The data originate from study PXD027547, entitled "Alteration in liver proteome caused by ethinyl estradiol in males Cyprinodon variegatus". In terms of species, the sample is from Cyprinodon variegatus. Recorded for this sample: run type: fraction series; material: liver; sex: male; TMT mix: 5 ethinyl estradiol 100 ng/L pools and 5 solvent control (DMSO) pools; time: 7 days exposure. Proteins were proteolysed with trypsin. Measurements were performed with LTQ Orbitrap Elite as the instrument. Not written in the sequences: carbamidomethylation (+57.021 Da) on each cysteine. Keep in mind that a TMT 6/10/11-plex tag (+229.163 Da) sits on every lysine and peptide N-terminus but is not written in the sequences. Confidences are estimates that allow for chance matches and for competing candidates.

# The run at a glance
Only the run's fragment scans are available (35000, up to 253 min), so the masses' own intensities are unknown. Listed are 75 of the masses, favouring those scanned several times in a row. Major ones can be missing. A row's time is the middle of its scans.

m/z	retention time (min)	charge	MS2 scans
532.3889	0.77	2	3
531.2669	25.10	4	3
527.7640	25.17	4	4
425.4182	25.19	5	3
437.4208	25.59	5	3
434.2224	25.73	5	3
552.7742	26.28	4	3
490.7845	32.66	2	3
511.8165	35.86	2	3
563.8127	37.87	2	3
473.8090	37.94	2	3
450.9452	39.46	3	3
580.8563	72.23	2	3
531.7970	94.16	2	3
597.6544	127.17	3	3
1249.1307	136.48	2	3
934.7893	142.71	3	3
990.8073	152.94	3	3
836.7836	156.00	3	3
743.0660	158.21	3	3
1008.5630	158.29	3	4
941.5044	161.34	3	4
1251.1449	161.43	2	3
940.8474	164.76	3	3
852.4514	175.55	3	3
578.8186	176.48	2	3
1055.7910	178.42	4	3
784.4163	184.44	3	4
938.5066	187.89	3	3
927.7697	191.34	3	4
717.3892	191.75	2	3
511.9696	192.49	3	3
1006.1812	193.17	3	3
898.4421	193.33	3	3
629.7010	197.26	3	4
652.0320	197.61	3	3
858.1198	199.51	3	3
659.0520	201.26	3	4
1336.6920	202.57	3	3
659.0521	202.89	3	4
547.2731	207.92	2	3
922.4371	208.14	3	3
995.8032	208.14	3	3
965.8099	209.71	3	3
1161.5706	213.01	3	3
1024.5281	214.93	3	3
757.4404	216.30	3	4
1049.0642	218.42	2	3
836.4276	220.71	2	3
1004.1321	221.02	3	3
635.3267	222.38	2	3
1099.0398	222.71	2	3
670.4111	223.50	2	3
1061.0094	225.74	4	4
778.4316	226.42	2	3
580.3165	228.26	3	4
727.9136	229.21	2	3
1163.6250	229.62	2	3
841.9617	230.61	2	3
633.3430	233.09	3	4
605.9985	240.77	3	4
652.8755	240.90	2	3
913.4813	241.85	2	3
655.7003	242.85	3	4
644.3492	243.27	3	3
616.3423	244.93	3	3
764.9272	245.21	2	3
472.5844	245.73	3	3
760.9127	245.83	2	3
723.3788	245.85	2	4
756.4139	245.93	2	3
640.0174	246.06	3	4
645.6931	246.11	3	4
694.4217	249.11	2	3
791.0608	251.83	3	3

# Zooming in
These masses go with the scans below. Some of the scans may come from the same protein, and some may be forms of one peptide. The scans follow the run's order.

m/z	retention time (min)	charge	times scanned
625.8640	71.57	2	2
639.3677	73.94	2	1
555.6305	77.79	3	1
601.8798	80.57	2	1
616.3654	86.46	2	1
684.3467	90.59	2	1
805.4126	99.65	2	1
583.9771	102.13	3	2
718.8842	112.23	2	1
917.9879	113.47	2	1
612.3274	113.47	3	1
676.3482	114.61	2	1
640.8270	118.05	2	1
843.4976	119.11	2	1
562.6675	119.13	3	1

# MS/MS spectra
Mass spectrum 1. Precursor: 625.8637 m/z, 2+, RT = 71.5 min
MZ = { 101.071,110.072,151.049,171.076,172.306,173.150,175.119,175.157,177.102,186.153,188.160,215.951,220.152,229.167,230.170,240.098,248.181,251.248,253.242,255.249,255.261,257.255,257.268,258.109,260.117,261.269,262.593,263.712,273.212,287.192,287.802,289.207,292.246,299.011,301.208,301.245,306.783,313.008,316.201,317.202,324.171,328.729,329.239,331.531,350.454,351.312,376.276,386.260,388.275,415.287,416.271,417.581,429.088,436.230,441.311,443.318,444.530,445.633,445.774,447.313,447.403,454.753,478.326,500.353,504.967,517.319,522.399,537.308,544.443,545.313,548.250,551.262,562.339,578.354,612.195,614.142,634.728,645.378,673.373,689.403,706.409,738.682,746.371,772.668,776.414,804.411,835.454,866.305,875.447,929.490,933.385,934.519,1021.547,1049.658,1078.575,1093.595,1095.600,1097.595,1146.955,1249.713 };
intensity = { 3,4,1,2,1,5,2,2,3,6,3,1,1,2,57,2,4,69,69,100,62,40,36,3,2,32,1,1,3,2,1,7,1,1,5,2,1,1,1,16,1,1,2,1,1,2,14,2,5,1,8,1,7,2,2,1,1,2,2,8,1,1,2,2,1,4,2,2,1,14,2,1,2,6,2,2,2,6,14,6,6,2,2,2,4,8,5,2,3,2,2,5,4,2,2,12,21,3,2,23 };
Matched peaks: 101.071 (immonium Q), 230.170 (whole tag), 289.207 (a(1)), 317.202 (b(1)), 376.276 (y(1)), 388.275 (a(2)), 416.271 (b(2)), 447.313 (y(2)), 517.319 (a(3)), 545.313 (b(3)), 578.354 (y(3)), 645.378 (a(4)), 673.373 (b(4)), 706.409 (y(4)), 776.414 (a(5)), 804.411 (b(5)), 835.454 (y(5)), 875.447 (b(6)), 934.519 (y(6))
Leading candidate: SVEQMAK
Confidence in the match: 0.99
Protein: BAG family molecular chaperone regulator 1 (A0A3Q2CNG5)

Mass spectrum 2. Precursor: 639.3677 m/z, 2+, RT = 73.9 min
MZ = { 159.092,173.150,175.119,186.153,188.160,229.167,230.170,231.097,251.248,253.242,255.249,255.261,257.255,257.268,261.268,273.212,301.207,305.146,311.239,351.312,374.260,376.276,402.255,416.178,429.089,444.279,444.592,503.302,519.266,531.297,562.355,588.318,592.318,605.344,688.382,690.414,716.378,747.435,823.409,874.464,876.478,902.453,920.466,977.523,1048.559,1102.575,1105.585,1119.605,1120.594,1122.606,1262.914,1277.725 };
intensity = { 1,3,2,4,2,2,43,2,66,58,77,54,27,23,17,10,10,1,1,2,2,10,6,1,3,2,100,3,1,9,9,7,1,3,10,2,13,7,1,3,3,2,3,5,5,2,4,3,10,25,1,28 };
Matched peaks: 159.092 (immonium W), 230.170 (whole tag), 273.212 (a(1)), 301.207 (b(1)), 374.260 (a(2)), 376.276 (y(1)), 402.255 (b(2)), 503.302 (a(3)), 531.297 (b(3)), 562.355 (y(2)), 588.318 (b(4)), 688.382 (a(5)), 690.414 (y(3)), 716.378 (b(5)), 747.435 (y(4)), 874.464 (a(6)), 876.478 (y(5)), 902.453 (b(6)), 977.523 (y(6)), 1277.725 (prec)
Leading candidate: ATEGQWK
Confidence in the match: 0.90
Protein: Peroxisomal carnitine O-octanoyltransferase (A0A3Q2C7X3)

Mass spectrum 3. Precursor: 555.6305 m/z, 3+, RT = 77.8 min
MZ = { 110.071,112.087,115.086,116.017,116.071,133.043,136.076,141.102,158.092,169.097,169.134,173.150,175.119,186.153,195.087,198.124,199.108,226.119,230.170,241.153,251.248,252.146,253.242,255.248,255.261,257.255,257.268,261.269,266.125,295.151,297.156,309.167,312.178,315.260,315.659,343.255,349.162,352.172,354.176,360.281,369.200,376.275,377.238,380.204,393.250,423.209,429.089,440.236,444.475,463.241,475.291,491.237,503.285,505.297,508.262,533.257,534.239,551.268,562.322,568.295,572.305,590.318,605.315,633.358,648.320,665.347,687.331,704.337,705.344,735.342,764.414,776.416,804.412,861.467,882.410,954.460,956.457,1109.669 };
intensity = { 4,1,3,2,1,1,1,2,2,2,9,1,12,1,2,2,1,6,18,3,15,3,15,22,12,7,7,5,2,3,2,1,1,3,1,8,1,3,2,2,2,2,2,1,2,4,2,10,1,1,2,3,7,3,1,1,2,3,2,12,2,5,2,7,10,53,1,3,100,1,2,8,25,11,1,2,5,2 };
Matched peaks: 110.071 (immonium H), 112.087 (immonium R-NH3), 133.043 (immonium C(cam)), 158.092 (y(1)-NH3), 175.119 (y(1)), 195.087 (GH internal), 198.124 (PQ-CO internal), 226.119 (PQ internal), 230.170 (whole tag), 266.125 (AGH internal), 295.151 (y(2)-NH3), 297.156 (PQA internal), 312.178 (y(2)), 315.260 (a(1)), 343.255 (b(1)), 352.172 (y(3)-NH3), 354.176 (PQAG internal), 369.200 (y(3)), 393.250 (VPVP internal), 423.209 (y(4)-NH3), 440.236 (y(4)), 475.291 (a(2)), 491.237 (PQAGH internal), 503.285 (b(2)), 551.268 (y(5)-NH3), 562.322 (a(3)), 568.295 (y(5)), 572.305 (b(3)-H2O), 590.318 (b(3)), 648.320 (y(6)-NH3), 665.347 (y(6)), 687.331 (b(4)-H2O), 705.344 (b(4)), 764.414 (y(7)), 776.416 (a(5)), 804.412 (b(5)), 861.467 (y(8))
Leading candidate: LCSDVPVPQAGHR
Confidence in the match: 0.99
Protein: Crystallin, zeta (quinone reductase) (A0A3Q2G0L5)

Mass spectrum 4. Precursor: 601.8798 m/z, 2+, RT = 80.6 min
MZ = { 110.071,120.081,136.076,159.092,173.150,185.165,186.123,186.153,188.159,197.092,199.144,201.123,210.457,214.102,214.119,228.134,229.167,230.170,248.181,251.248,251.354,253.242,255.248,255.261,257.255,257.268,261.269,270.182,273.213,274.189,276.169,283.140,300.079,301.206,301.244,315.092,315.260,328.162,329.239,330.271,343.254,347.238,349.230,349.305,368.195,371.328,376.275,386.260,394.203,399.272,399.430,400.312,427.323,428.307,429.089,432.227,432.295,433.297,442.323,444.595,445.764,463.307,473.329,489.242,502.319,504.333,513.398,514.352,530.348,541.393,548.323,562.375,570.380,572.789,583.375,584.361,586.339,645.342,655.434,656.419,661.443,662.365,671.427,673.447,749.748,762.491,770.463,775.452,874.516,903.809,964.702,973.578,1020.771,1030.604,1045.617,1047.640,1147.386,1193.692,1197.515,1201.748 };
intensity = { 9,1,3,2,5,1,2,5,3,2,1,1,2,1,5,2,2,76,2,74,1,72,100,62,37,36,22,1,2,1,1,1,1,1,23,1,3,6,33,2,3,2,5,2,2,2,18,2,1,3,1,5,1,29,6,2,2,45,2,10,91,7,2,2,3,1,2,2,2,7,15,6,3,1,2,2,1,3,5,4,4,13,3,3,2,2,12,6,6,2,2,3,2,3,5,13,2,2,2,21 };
Matched peaks: 230.170 (whole tag), 301.244 (a(1)), 329.239 (b(1)), 376.275 (y(1)), 400.312 (a(2)), 428.307 (b(2)), 433.297 (y(2)), 513.398 (a(3)), 541.393 (b(3)), 548.323 (y(3)), 645.342 (y(4)-NH3), 655.434 (b(4)), 662.365 (y(4)), 770.463 (b(5)), 775.452 (y(5)), 874.516 (y(6))
Leading candidate: VVINN[+0.9840]GK
Confidence in the match: 0.99
Protein: Histidine triad nucleotide binding protein 2 (A0A3Q2D3Z7)

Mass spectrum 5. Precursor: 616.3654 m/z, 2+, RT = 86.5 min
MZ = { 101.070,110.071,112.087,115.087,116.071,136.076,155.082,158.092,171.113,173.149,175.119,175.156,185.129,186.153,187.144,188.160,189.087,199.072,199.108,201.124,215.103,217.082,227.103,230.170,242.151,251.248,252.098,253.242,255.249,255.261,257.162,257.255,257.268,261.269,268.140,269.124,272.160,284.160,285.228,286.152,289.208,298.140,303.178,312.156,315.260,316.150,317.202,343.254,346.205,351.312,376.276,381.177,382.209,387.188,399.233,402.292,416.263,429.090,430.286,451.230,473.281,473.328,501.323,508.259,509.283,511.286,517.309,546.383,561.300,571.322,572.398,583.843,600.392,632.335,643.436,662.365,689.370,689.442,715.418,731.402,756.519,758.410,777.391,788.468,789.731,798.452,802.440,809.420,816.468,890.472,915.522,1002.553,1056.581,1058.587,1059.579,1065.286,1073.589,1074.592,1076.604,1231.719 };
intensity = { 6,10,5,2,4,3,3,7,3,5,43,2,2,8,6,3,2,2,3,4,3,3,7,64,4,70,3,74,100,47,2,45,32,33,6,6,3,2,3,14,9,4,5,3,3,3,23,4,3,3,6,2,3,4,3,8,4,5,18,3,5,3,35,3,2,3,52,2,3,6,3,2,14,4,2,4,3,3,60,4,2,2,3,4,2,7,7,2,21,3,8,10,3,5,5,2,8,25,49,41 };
Matched peaks: 101.070 (immonium Q), 112.087 (immonium R-NH3), 158.092 (y(1)-NH3), 175.119 (y(1)), 230.170 (whole tag), 286.152 (y(2)-NH3), 289.208 (a(1)), 298.140 (VDT-H2O internal), 303.178 (y(2)), 316.150 (VDT internal), 317.202 (b(1)), 387.188 (AVDT internal), 399.233 (y(3)-NH3), 402.292 (a(2)), 416.263 (y(3)), 430.286 (b(2)), 473.328 (a(3)), 501.323 (b(3)), 517.309 (y(4)), 572.398 (a(4)), 600.392 (b(4)), 632.335 (y(5)), 715.418 (b(5)), 731.402 (y(6)), 788.468 (a(6)), 798.452 (b(6)-H2O), 802.440 (y(7)), 816.468 (b(6)), 915.522 (y(8)), 1231.719 (prec)
Leading candidate: SIAVDTLQR
Confidence in the match: 0.99
Protein: Tetraspanin (A0A3Q2DV39)

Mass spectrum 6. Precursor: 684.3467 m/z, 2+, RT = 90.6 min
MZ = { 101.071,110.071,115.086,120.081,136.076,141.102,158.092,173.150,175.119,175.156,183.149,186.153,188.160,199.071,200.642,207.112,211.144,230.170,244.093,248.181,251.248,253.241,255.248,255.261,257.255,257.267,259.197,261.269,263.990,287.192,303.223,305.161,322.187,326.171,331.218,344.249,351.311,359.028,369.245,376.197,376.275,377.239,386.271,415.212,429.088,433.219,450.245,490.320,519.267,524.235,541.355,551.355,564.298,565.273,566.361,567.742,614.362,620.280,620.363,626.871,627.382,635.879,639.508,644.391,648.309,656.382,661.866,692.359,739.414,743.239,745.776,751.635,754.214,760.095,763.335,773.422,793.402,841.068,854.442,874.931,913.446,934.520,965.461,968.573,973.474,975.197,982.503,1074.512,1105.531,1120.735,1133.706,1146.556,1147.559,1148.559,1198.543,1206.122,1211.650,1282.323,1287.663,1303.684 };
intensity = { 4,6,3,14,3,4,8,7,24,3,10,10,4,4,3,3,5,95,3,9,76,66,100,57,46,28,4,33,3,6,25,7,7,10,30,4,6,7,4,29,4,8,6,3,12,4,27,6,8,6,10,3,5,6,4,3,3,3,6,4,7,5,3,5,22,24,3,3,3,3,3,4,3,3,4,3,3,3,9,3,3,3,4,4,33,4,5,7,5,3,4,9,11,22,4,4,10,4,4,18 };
Matched peaks: 101.071 (immonium Q), 120.081 (immonium F), 158.092 (y(1)-NH3), 175.119 (y(1)), 230.170 (whole tag), 303.223 (a(1)), 305.161 (y(2)-NH3), 322.187 (y(2)), 331.218 (b(1)), 433.219 (y(3)-NH3), 450.245 (y(3)), 541.355 (b(3)), 565.273 (y(4)), 648.309 (y(5)-CH4SO), 656.382 (b(4)), 739.414 (b(5)-CH4SO), 763.335 (y(6)-CH4SO), 854.442 (b(6)-CH4SO), 973.474 (y(8)-CH4SO), 982.503 (b(7)-CH4SO)
Leading candidate: TPLDM[+15.9949]DQFR
Confidence in the match: 0.99
Protein: Peroxisomal carnitine O-octanoyltransferase (A0A3Q2C7X3)

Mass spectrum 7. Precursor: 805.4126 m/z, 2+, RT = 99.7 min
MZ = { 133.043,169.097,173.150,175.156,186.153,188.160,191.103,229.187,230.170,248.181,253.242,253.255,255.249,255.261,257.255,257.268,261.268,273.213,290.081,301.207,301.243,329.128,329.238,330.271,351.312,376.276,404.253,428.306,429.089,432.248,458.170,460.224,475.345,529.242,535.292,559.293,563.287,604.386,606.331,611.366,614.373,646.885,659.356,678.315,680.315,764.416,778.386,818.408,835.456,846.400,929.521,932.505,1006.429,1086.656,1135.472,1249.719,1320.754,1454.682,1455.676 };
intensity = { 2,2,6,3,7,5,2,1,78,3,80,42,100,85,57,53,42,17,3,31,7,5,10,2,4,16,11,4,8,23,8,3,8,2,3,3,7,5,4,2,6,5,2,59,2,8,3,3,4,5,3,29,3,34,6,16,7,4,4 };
Matched peaks: 133.043 (immonium C(cam)), 230.170 (whole tag), 273.213 (a(1)), 301.207 (b(1)), 329.128 (PAC internal), 376.276 (y(1)), 404.253 (a(2)), 432.248 (b(2)), 458.170 (PACE internal), 475.345 (y(2)), 535.292 (a(3)), 563.287 (b(3)), 604.386 (y(3)), 678.315 (b(4)), 764.416 (y(4)), 818.408 (a(6)), 835.456 (y(5)), 846.400 (b(6)), 932.505 (y(6)), 1006.429 (b(7)), 1135.472 (b(8))
Leading candidate: AMMDPACEVK
Confidence in the match: 0.99
Protein: Peroxisomal carnitine O-octanoyltransferase (A0A3Q2C7X3)

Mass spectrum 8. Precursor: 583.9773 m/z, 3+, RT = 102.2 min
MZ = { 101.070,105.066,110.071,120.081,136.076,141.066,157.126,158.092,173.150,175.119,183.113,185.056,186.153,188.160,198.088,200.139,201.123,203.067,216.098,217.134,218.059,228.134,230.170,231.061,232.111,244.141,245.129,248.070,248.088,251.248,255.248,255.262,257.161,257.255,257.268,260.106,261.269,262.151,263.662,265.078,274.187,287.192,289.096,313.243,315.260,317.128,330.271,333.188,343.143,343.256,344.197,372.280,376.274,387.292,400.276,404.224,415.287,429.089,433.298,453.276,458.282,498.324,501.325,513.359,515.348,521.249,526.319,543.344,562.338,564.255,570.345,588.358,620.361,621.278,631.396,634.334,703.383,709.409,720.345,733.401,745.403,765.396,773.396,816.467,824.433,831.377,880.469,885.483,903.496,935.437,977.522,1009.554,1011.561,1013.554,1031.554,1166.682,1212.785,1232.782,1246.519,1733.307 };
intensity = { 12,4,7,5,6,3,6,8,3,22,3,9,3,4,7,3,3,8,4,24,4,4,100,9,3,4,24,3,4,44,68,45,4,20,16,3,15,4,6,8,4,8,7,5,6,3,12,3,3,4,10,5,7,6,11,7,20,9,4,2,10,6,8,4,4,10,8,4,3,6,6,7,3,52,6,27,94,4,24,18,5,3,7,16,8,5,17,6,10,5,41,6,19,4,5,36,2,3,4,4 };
Matched peaks: none made
Leading candidate: none found

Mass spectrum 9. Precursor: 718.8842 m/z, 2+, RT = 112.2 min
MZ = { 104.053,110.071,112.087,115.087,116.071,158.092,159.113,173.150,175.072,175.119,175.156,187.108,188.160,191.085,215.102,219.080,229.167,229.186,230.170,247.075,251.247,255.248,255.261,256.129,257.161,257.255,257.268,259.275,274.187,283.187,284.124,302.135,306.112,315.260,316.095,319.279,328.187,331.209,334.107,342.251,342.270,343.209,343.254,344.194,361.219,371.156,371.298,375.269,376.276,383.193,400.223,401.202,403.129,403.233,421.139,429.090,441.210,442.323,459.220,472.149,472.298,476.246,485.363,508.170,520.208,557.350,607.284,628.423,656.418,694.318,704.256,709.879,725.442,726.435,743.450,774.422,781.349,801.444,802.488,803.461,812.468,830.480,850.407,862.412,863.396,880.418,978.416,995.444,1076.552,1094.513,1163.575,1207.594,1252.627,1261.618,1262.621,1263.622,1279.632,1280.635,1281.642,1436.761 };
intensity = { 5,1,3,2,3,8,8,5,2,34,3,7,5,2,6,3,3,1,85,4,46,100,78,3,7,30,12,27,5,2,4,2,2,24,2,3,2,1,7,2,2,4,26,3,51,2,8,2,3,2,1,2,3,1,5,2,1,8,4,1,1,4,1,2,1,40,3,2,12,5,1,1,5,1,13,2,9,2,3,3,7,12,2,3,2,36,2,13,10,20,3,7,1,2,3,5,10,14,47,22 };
Matched peaks: 104.053 (immonium M), 112.087 (immonium R-NH3), 158.092 (y(1)-NH3), 175.119 (y(1)), 230.170 (whole tag), 257.161 (y(2)-NH3), 274.187 (y(2)), 284.124 (DVS-H2O internal), 302.135 (DVS internal), 306.112 (SSM internal), 315.260 (a(1)), 316.095 (SMD-H2O internal), 334.107 (SMD internal), 343.209 (y(3)-H2O), 343.254 (b(1)), 344.194 (y(3)-NH3), 361.219 (y(3)), 401.202 (VDVS internal), 421.139 (SSMD internal), 442.323 (b(2)), 459.220 (y(4)-NH3), 476.246 (y(4)), 557.350 (b(3)), 607.284 (y(5)), 628.423 (a(4)), 656.418 (b(4)), 694.318 (y(6)), 709.879 (prec-H2O 2+), 725.442 (b(5)-H2O), 743.450 (b(5)), 781.349 (y(7)), 802.488 (a(6)), 812.468 (b(6)-H2O), 830.480 (b(6)), 862.412 (y(8)-H2O), 863.396 (y(8)-NH3), 880.418 (y(8)), 978.416 (y(9)-NH3), 995.444 (y(9)), 1076.552 (b(8)), 1094.513 (y(10)), 1163.575 (b(9)), 1436.761 (prec)
Leading candidate: IVDVSSMDSVR
Confidence in the match: 0.75
Not ruled out: other, 0.25

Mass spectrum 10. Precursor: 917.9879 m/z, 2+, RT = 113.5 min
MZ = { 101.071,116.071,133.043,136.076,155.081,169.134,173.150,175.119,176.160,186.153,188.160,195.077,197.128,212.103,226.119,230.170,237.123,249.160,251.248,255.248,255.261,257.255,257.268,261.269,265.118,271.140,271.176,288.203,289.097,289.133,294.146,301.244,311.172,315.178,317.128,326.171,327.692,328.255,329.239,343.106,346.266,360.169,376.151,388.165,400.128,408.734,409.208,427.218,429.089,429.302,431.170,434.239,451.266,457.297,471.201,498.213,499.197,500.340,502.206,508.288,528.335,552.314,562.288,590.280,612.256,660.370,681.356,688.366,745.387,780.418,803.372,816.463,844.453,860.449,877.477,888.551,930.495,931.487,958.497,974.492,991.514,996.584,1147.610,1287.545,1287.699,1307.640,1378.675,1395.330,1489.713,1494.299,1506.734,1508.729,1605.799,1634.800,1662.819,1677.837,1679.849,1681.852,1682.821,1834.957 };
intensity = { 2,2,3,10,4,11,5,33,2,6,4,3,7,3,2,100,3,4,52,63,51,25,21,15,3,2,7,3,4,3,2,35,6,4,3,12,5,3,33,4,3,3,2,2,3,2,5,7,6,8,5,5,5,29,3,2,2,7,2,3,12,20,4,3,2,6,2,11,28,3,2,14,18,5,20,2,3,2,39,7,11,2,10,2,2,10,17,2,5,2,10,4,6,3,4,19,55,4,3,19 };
Matched peaks: 101.071 (immonium Q), 133.043 (immonium C(cam)), 136.076 (immonium Y), 175.119 (y(1)), 230.170 (whole tag), 271.140 (GVN internal), 271.176 (y(2)-NH3), 288.203 (y(2)), 289.097 (ACG internal), 301.244 (a(1)), 311.172 (VNP internal), 317.128 (CGV internal), 326.171 (PVE internal), 329.239 (b(1)), 388.165 (ACGV internal), 427.218 (PVET internal), 429.302 (a(2)), 431.170 (CGVN internal), 434.239 (y(3)-NH3), 451.266 (y(3)), 457.297 (b(2)), 500.340 (a(3)), 528.335 (b(3)), 552.314 (y(4)), 590.280 (PVETY internal), 660.370 (a(4)), 681.356 (y(5)), 688.366 (b(4)), 745.387 (b(5)), 780.418 (y(6)), 816.463 (a(6)), 844.453 (b(6)), 860.449 (y(7)-NH3), 877.477 (y(7)), 958.497 (b(7)), 974.492 (y(8)-NH3), 991.514 (y(8)), 1147.610 (y(10)), 1307.640 (y(11)), 1378.675 (y(12)), 1489.713 (y(13)-NH3), 1506.734 (y(13)), 1834.957 (prec)
Leading candidate: VQACGVNPVETYIR
Confidence in the match: 0.99
Protein: Crystallin, zeta (quinone reductase) (A0A3Q2G0L5)

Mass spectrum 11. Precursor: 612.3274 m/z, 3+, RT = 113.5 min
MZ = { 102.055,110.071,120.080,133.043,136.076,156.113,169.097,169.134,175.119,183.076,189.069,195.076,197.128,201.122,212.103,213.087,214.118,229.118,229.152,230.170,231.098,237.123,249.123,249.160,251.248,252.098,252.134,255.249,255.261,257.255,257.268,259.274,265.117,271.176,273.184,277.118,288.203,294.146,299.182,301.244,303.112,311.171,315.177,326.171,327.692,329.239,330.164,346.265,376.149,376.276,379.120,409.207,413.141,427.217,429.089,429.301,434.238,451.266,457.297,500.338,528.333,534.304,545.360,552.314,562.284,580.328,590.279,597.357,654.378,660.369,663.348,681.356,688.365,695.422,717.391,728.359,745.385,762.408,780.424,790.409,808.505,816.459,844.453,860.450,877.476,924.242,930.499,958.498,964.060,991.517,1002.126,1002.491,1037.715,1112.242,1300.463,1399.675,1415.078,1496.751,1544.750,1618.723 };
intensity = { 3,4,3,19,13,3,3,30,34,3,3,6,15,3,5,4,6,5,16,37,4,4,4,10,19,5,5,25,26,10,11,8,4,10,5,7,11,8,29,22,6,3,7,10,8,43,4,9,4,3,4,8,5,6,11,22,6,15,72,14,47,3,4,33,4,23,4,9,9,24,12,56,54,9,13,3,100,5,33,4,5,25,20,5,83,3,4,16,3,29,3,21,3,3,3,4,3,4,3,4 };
Same neutral mass as scan 10, at another charge and at about the same time. The peaks in common include that scan's y(1), y(2), y(3), y(4), y(5), y(6), y(7) and y(8).
Matched peaks: 102.055 (immonium E), 133.043 (immonium C(cam)), 136.076 (immonium Y), 169.134 (PV-CO internal), 175.119 (y(1)), 197.128 (PV internal), 201.122 (VE-CO internal), 212.103 (NP internal), 213.087 (ET-H2O internal), 214.118 (VN internal), 229.118 (VE internal), 230.170 (whole tag), 231.098 (ET internal), 237.123 (TY-CO internal), 265.117 (TY internal), 271.176 (y(2)-NH3), 288.203 (y(2)), 301.244 (a(1)), 311.171 (VNP internal), 326.171 (PVE internal), 329.239 (b(1)), 330.164 (VET internal), 427.217 (PVET internal), 429.301 (a(2)), 434.238 (y(3)-NH3), 451.266 (y(3)), 457.297 (b(2)), 500.338 (a(3)), 528.333 (b(3)), 534.304 (y(4)-H2O), 552.314 (y(4)), 590.279 (PVETY internal), 660.369 (a(4)), 663.348 (y(5)-H2O), 681.356 (y(5)), 688.365 (b(4)), 717.391 (a(5)), 728.359 (b(5)-NH3), 745.385 (b(5)), 762.408 (y(6)-H2O), 780.424 (y(6)), 816.459 (a(6)), 844.453 (b(6)), 860.450 (y(7)-NH3), 877.476 (y(7)), 930.499 (a(7)), 958.498 (b(7)), 991.517 (y(8))
Leading candidate: VQACGVNPVETYIR
Confidence in the match: 0.99
Protein: Crystallin, zeta (quinone reductase) (A0A3Q2G0L5)

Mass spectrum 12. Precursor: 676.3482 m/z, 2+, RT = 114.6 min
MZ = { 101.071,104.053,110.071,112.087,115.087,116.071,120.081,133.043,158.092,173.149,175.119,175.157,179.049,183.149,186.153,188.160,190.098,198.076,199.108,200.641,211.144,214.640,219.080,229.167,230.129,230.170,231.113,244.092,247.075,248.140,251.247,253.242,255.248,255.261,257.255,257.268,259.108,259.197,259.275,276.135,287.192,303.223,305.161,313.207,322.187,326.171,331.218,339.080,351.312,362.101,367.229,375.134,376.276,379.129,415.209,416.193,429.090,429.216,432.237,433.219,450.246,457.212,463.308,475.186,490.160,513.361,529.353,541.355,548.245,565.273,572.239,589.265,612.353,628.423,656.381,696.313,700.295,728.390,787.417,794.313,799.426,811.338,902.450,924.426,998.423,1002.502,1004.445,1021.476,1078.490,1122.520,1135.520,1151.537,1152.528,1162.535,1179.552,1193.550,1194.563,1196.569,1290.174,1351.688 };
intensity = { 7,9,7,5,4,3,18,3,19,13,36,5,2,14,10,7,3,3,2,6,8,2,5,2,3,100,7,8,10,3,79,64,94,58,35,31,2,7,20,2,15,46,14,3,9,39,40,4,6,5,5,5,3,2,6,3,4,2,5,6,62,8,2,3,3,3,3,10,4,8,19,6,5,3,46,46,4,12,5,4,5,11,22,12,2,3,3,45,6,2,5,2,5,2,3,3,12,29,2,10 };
Compared with scan 6, this peptide measures about 16.00 Da lighter. The peaks in common include scan 6's b(1), b(3), b(4), y(1), y(2), y(3) and y(4).
Matched peaks: 101.071 (immonium Q), 104.053 (immonium M), 112.087 (immonium R-NH3), 120.081 (immonium F), 158.092 (y(1)-NH3), 175.119 (y(1)), 230.170 (whole tag), 303.223 (a(1)), 305.161 (y(2)-NH3), 322.187 (y(2)), 326.171 (PLD internal), 331.218 (b(1)), 362.101 (DMD internal), 375.134 (MDQ internal), 432.237 (y(3)-H2O), 433.219 (y(3)-NH3), 450.246 (y(3)), 457.212 (PLDM internal), 475.186 (LDMD internal), 490.160 (DMDQ internal), 513.361 (a(3)), 541.355 (b(3)), 548.245 (y(4)-NH3), 565.273 (y(4)), 572.239 (PLDMD internal), 656.381 (b(4)), 696.313 (y(5)), 700.295 (PLDMDQ internal), 787.417 (b(5)), 794.313 (y(6)-NH3), 811.338 (y(6)), 902.450 (b(6)), 924.426 (y(7)), 1004.445 (y(8)-NH3), 1021.476 (y(8)), 1351.688 (prec)
Leading candidate: TPLDMDQFR
Confidence in the match: 0.99
Protein: Peroxisomal carnitine O-octanoyltransferase (A0A3Q2C7X3)

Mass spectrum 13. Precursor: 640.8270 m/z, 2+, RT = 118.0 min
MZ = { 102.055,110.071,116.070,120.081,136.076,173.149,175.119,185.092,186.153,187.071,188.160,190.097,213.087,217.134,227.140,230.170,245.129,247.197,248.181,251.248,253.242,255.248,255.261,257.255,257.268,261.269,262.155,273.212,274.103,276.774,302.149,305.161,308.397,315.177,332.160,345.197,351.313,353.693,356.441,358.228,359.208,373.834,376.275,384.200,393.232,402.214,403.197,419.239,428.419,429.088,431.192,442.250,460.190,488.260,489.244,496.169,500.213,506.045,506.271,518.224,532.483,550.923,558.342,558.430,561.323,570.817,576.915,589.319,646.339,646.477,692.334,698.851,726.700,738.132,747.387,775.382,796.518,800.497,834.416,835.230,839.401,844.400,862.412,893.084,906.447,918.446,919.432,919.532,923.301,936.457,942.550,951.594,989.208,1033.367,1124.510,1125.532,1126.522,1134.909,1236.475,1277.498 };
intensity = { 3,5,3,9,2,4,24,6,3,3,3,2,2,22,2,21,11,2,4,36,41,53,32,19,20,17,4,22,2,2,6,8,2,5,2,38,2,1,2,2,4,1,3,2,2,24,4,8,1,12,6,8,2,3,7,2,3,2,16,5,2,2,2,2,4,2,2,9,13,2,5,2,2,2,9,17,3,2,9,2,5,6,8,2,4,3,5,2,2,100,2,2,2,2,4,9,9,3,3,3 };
Matched peaks: 102.055 (immonium E), 120.081 (immonium F), 175.119 (y(1)), 185.092 (SP internal), 187.071 (GE internal), 230.170 (whole tag), 245.129 (y(4)-NH3 2+), 274.103 (GES internal), 302.149 (PFG internal), 305.161 (y(2)-NH3), 332.160 (SPF internal), 345.197 (b(1)), 402.214 (y(3)-NH3), 419.239 (y(3)), 431.192 (PFGE internal), 442.250 (b(2)), 488.260 (y(4)-H2O), 489.244 (y(4)-NH3), 506.271 (y(4)), 518.224 (PFGES internal), 561.323 (a(3)), 589.319 (b(3)), 646.339 (b(4)), 692.334 (y(6)), 747.387 (a(5)), 775.382 (b(5)), 834.416 (a(6)), 839.401 (y(7)), 844.400 (b(6)-H2O), 862.412 (b(6)), 918.446 (y(8)-H2O), 919.432 (y(8)-NH3), 936.457 (y(8))
Leading candidate: DPFGESPFR
Confidence in the match: 0.99
Protein: Heat shock protein b8 (A0A3Q2DQF0)

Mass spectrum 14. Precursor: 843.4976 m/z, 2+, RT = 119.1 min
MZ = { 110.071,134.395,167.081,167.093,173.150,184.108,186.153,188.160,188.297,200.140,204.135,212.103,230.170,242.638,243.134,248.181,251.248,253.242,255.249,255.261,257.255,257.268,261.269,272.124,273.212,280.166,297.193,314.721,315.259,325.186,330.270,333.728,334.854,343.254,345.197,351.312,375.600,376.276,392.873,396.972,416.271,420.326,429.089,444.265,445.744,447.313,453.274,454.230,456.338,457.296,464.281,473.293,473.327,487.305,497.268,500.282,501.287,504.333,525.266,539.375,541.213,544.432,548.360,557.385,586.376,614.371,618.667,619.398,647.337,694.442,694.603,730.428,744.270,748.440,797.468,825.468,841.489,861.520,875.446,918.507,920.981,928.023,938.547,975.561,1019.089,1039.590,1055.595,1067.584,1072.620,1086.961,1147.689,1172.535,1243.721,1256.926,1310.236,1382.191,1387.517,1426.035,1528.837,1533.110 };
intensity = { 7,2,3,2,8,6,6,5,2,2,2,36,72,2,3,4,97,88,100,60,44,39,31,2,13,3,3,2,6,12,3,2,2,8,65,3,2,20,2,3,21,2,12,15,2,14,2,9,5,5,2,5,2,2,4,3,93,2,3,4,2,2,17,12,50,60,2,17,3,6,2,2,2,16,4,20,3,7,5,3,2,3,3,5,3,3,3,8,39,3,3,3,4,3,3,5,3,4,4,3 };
Matched peaks: 230.170 (whole tag), 325.186 (LPN internal), 345.197 (b(1)), 376.276 (y(1)), 416.271 (a(2)), 444.265 (b(2)), 447.313 (y(2)), 454.230 (PNIE internal), 473.293 (a(3)), 501.287 (b(3)), 525.266 (PNIEA internal), 548.360 (y(3)), 586.376 (a(4)), 614.371 (b(4)), 619.398 (y(4)), 730.428 (y(5)-H2O), 748.440 (y(5)), 797.468 (a(6)), 825.468 (b(6)), 861.520 (y(6)), 938.547 (b(7)), 975.561 (y(7)), 1055.595 (y(8)-NH3), 1067.584 (b(8)), 1072.620 (y(8))
Leading candidate: DVGLPNIEATAK
Confidence in the match: 0.99
Protein: Solute carrier family 37 member 4a (A0A3Q2CRZ8)

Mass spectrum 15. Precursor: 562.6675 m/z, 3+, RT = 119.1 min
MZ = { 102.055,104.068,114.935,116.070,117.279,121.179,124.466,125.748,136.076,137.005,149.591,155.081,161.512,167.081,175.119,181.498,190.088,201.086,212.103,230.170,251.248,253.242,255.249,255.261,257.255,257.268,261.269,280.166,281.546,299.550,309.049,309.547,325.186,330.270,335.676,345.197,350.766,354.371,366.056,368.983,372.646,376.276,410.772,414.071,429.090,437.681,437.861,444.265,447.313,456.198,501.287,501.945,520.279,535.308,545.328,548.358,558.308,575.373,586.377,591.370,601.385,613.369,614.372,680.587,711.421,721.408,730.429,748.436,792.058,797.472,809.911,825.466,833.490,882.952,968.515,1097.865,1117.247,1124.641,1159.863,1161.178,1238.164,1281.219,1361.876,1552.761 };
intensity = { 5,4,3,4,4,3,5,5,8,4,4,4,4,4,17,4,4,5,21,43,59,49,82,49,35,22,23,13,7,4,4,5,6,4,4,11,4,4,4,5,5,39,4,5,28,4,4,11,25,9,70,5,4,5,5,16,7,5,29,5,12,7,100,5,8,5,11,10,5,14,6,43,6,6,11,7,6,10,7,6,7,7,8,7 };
The same neutral mass as scan 14, at another charge and at about the same time. Shared peaks include that scan's b(2), b(3), b(4), b(6), y(1), y(2), y(3) and y(5).
Matched peaks: 102.055 (immonium E), 230.170 (whole tag), 325.186 (LPN internal), 345.197 (b(1)), 376.276 (y(1)), 444.265 (b(2)), 447.313 (y(2)), 501.287 (b(3)), 548.358 (y(3)), 586.377 (a(4)), 601.385 (y(4)-H2O), 614.372 (b(4)), 711.421 (b(5)), 730.429 (y(5)-H2O), 748.436 (y(5)), 797.472 (a(6)), 825.466 (b(6))
Leading candidate: DVGLPNIEATAK
Confidence in the match: 0.99
Protein: Solute carrier family 37 member 4a (A0A3Q2CRZ8)

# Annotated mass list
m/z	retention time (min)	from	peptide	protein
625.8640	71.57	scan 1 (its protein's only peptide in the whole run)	SVEQMAK	BAG family molecular chaperone regulator 1 (A0A3Q2CNG5) (rests on one peptide)
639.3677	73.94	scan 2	ATEGQWK	Peroxisomal carnitine O-octanoyltransferase (A0A3Q2C7X3)
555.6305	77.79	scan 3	LCSDVPVPQAGHR	Crystallin, zeta (quinone reductase) (A0A3Q2G0L5)
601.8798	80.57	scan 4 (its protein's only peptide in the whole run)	VVINN[+0.9840]GK	Histidine triad nucleotide binding protein 2 (A0A3Q2D3Z7) (rests on one peptide)
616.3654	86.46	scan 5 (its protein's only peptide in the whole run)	SIAVDTLQR	Tetraspanin (A0A3Q2DV39) (rests on one peptide)
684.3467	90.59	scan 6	TPLDM[+15.9949]DQFR	Peroxisomal carnitine O-octanoyltransferase (A0A3Q2C7X3)
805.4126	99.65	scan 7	AMMDPACEVK	Peroxisomal carnitine O-octanoyltransferase (A0A3Q2C7X3)
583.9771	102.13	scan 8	not assigned	-
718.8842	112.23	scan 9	IVDVSSMDSVR (uncertain)	-
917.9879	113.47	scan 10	VQACGVNPVETYIR	Crystallin, zeta (quinone reductase) (A0A3Q2G0L5)
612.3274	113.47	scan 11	VQACGVNPVETYIR	Crystallin, zeta (quinone reductase) (A0A3Q2G0L5)
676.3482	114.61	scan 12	TPLDMDQFR	Peroxisomal carnitine O-octanoyltransferase (A0A3Q2C7X3)
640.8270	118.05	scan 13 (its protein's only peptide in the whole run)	DPFGESPFR	Heat shock protein b8 (A0A3Q2DQF0) (rests on one peptide)
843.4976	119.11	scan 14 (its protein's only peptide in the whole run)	DVGLPNIEATAK	Solute carrier family 37 member 4a (A0A3Q2CRZ8) (rests on one peptide)
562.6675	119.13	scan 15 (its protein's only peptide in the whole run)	DVGLPNIEATAK	Solute carrier family 37 member 4a (A0A3Q2CRZ8) (rests on one peptide)

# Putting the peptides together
- Scans 2, 6, 7 and 12: 3 peptides of Peroxisomal carnitine O-octanoyltransferase (A0A3Q2C7X3). These scans cover residues 152-160, 348-354 and 468-477 of its 612 residues.
- Scans 3, 10 and 11: 2 peptides of Crystallin, zeta (quinone reductase) (A0A3Q2G0L5). These scans cover residues 23-35 and 41-54 of its 328 residues.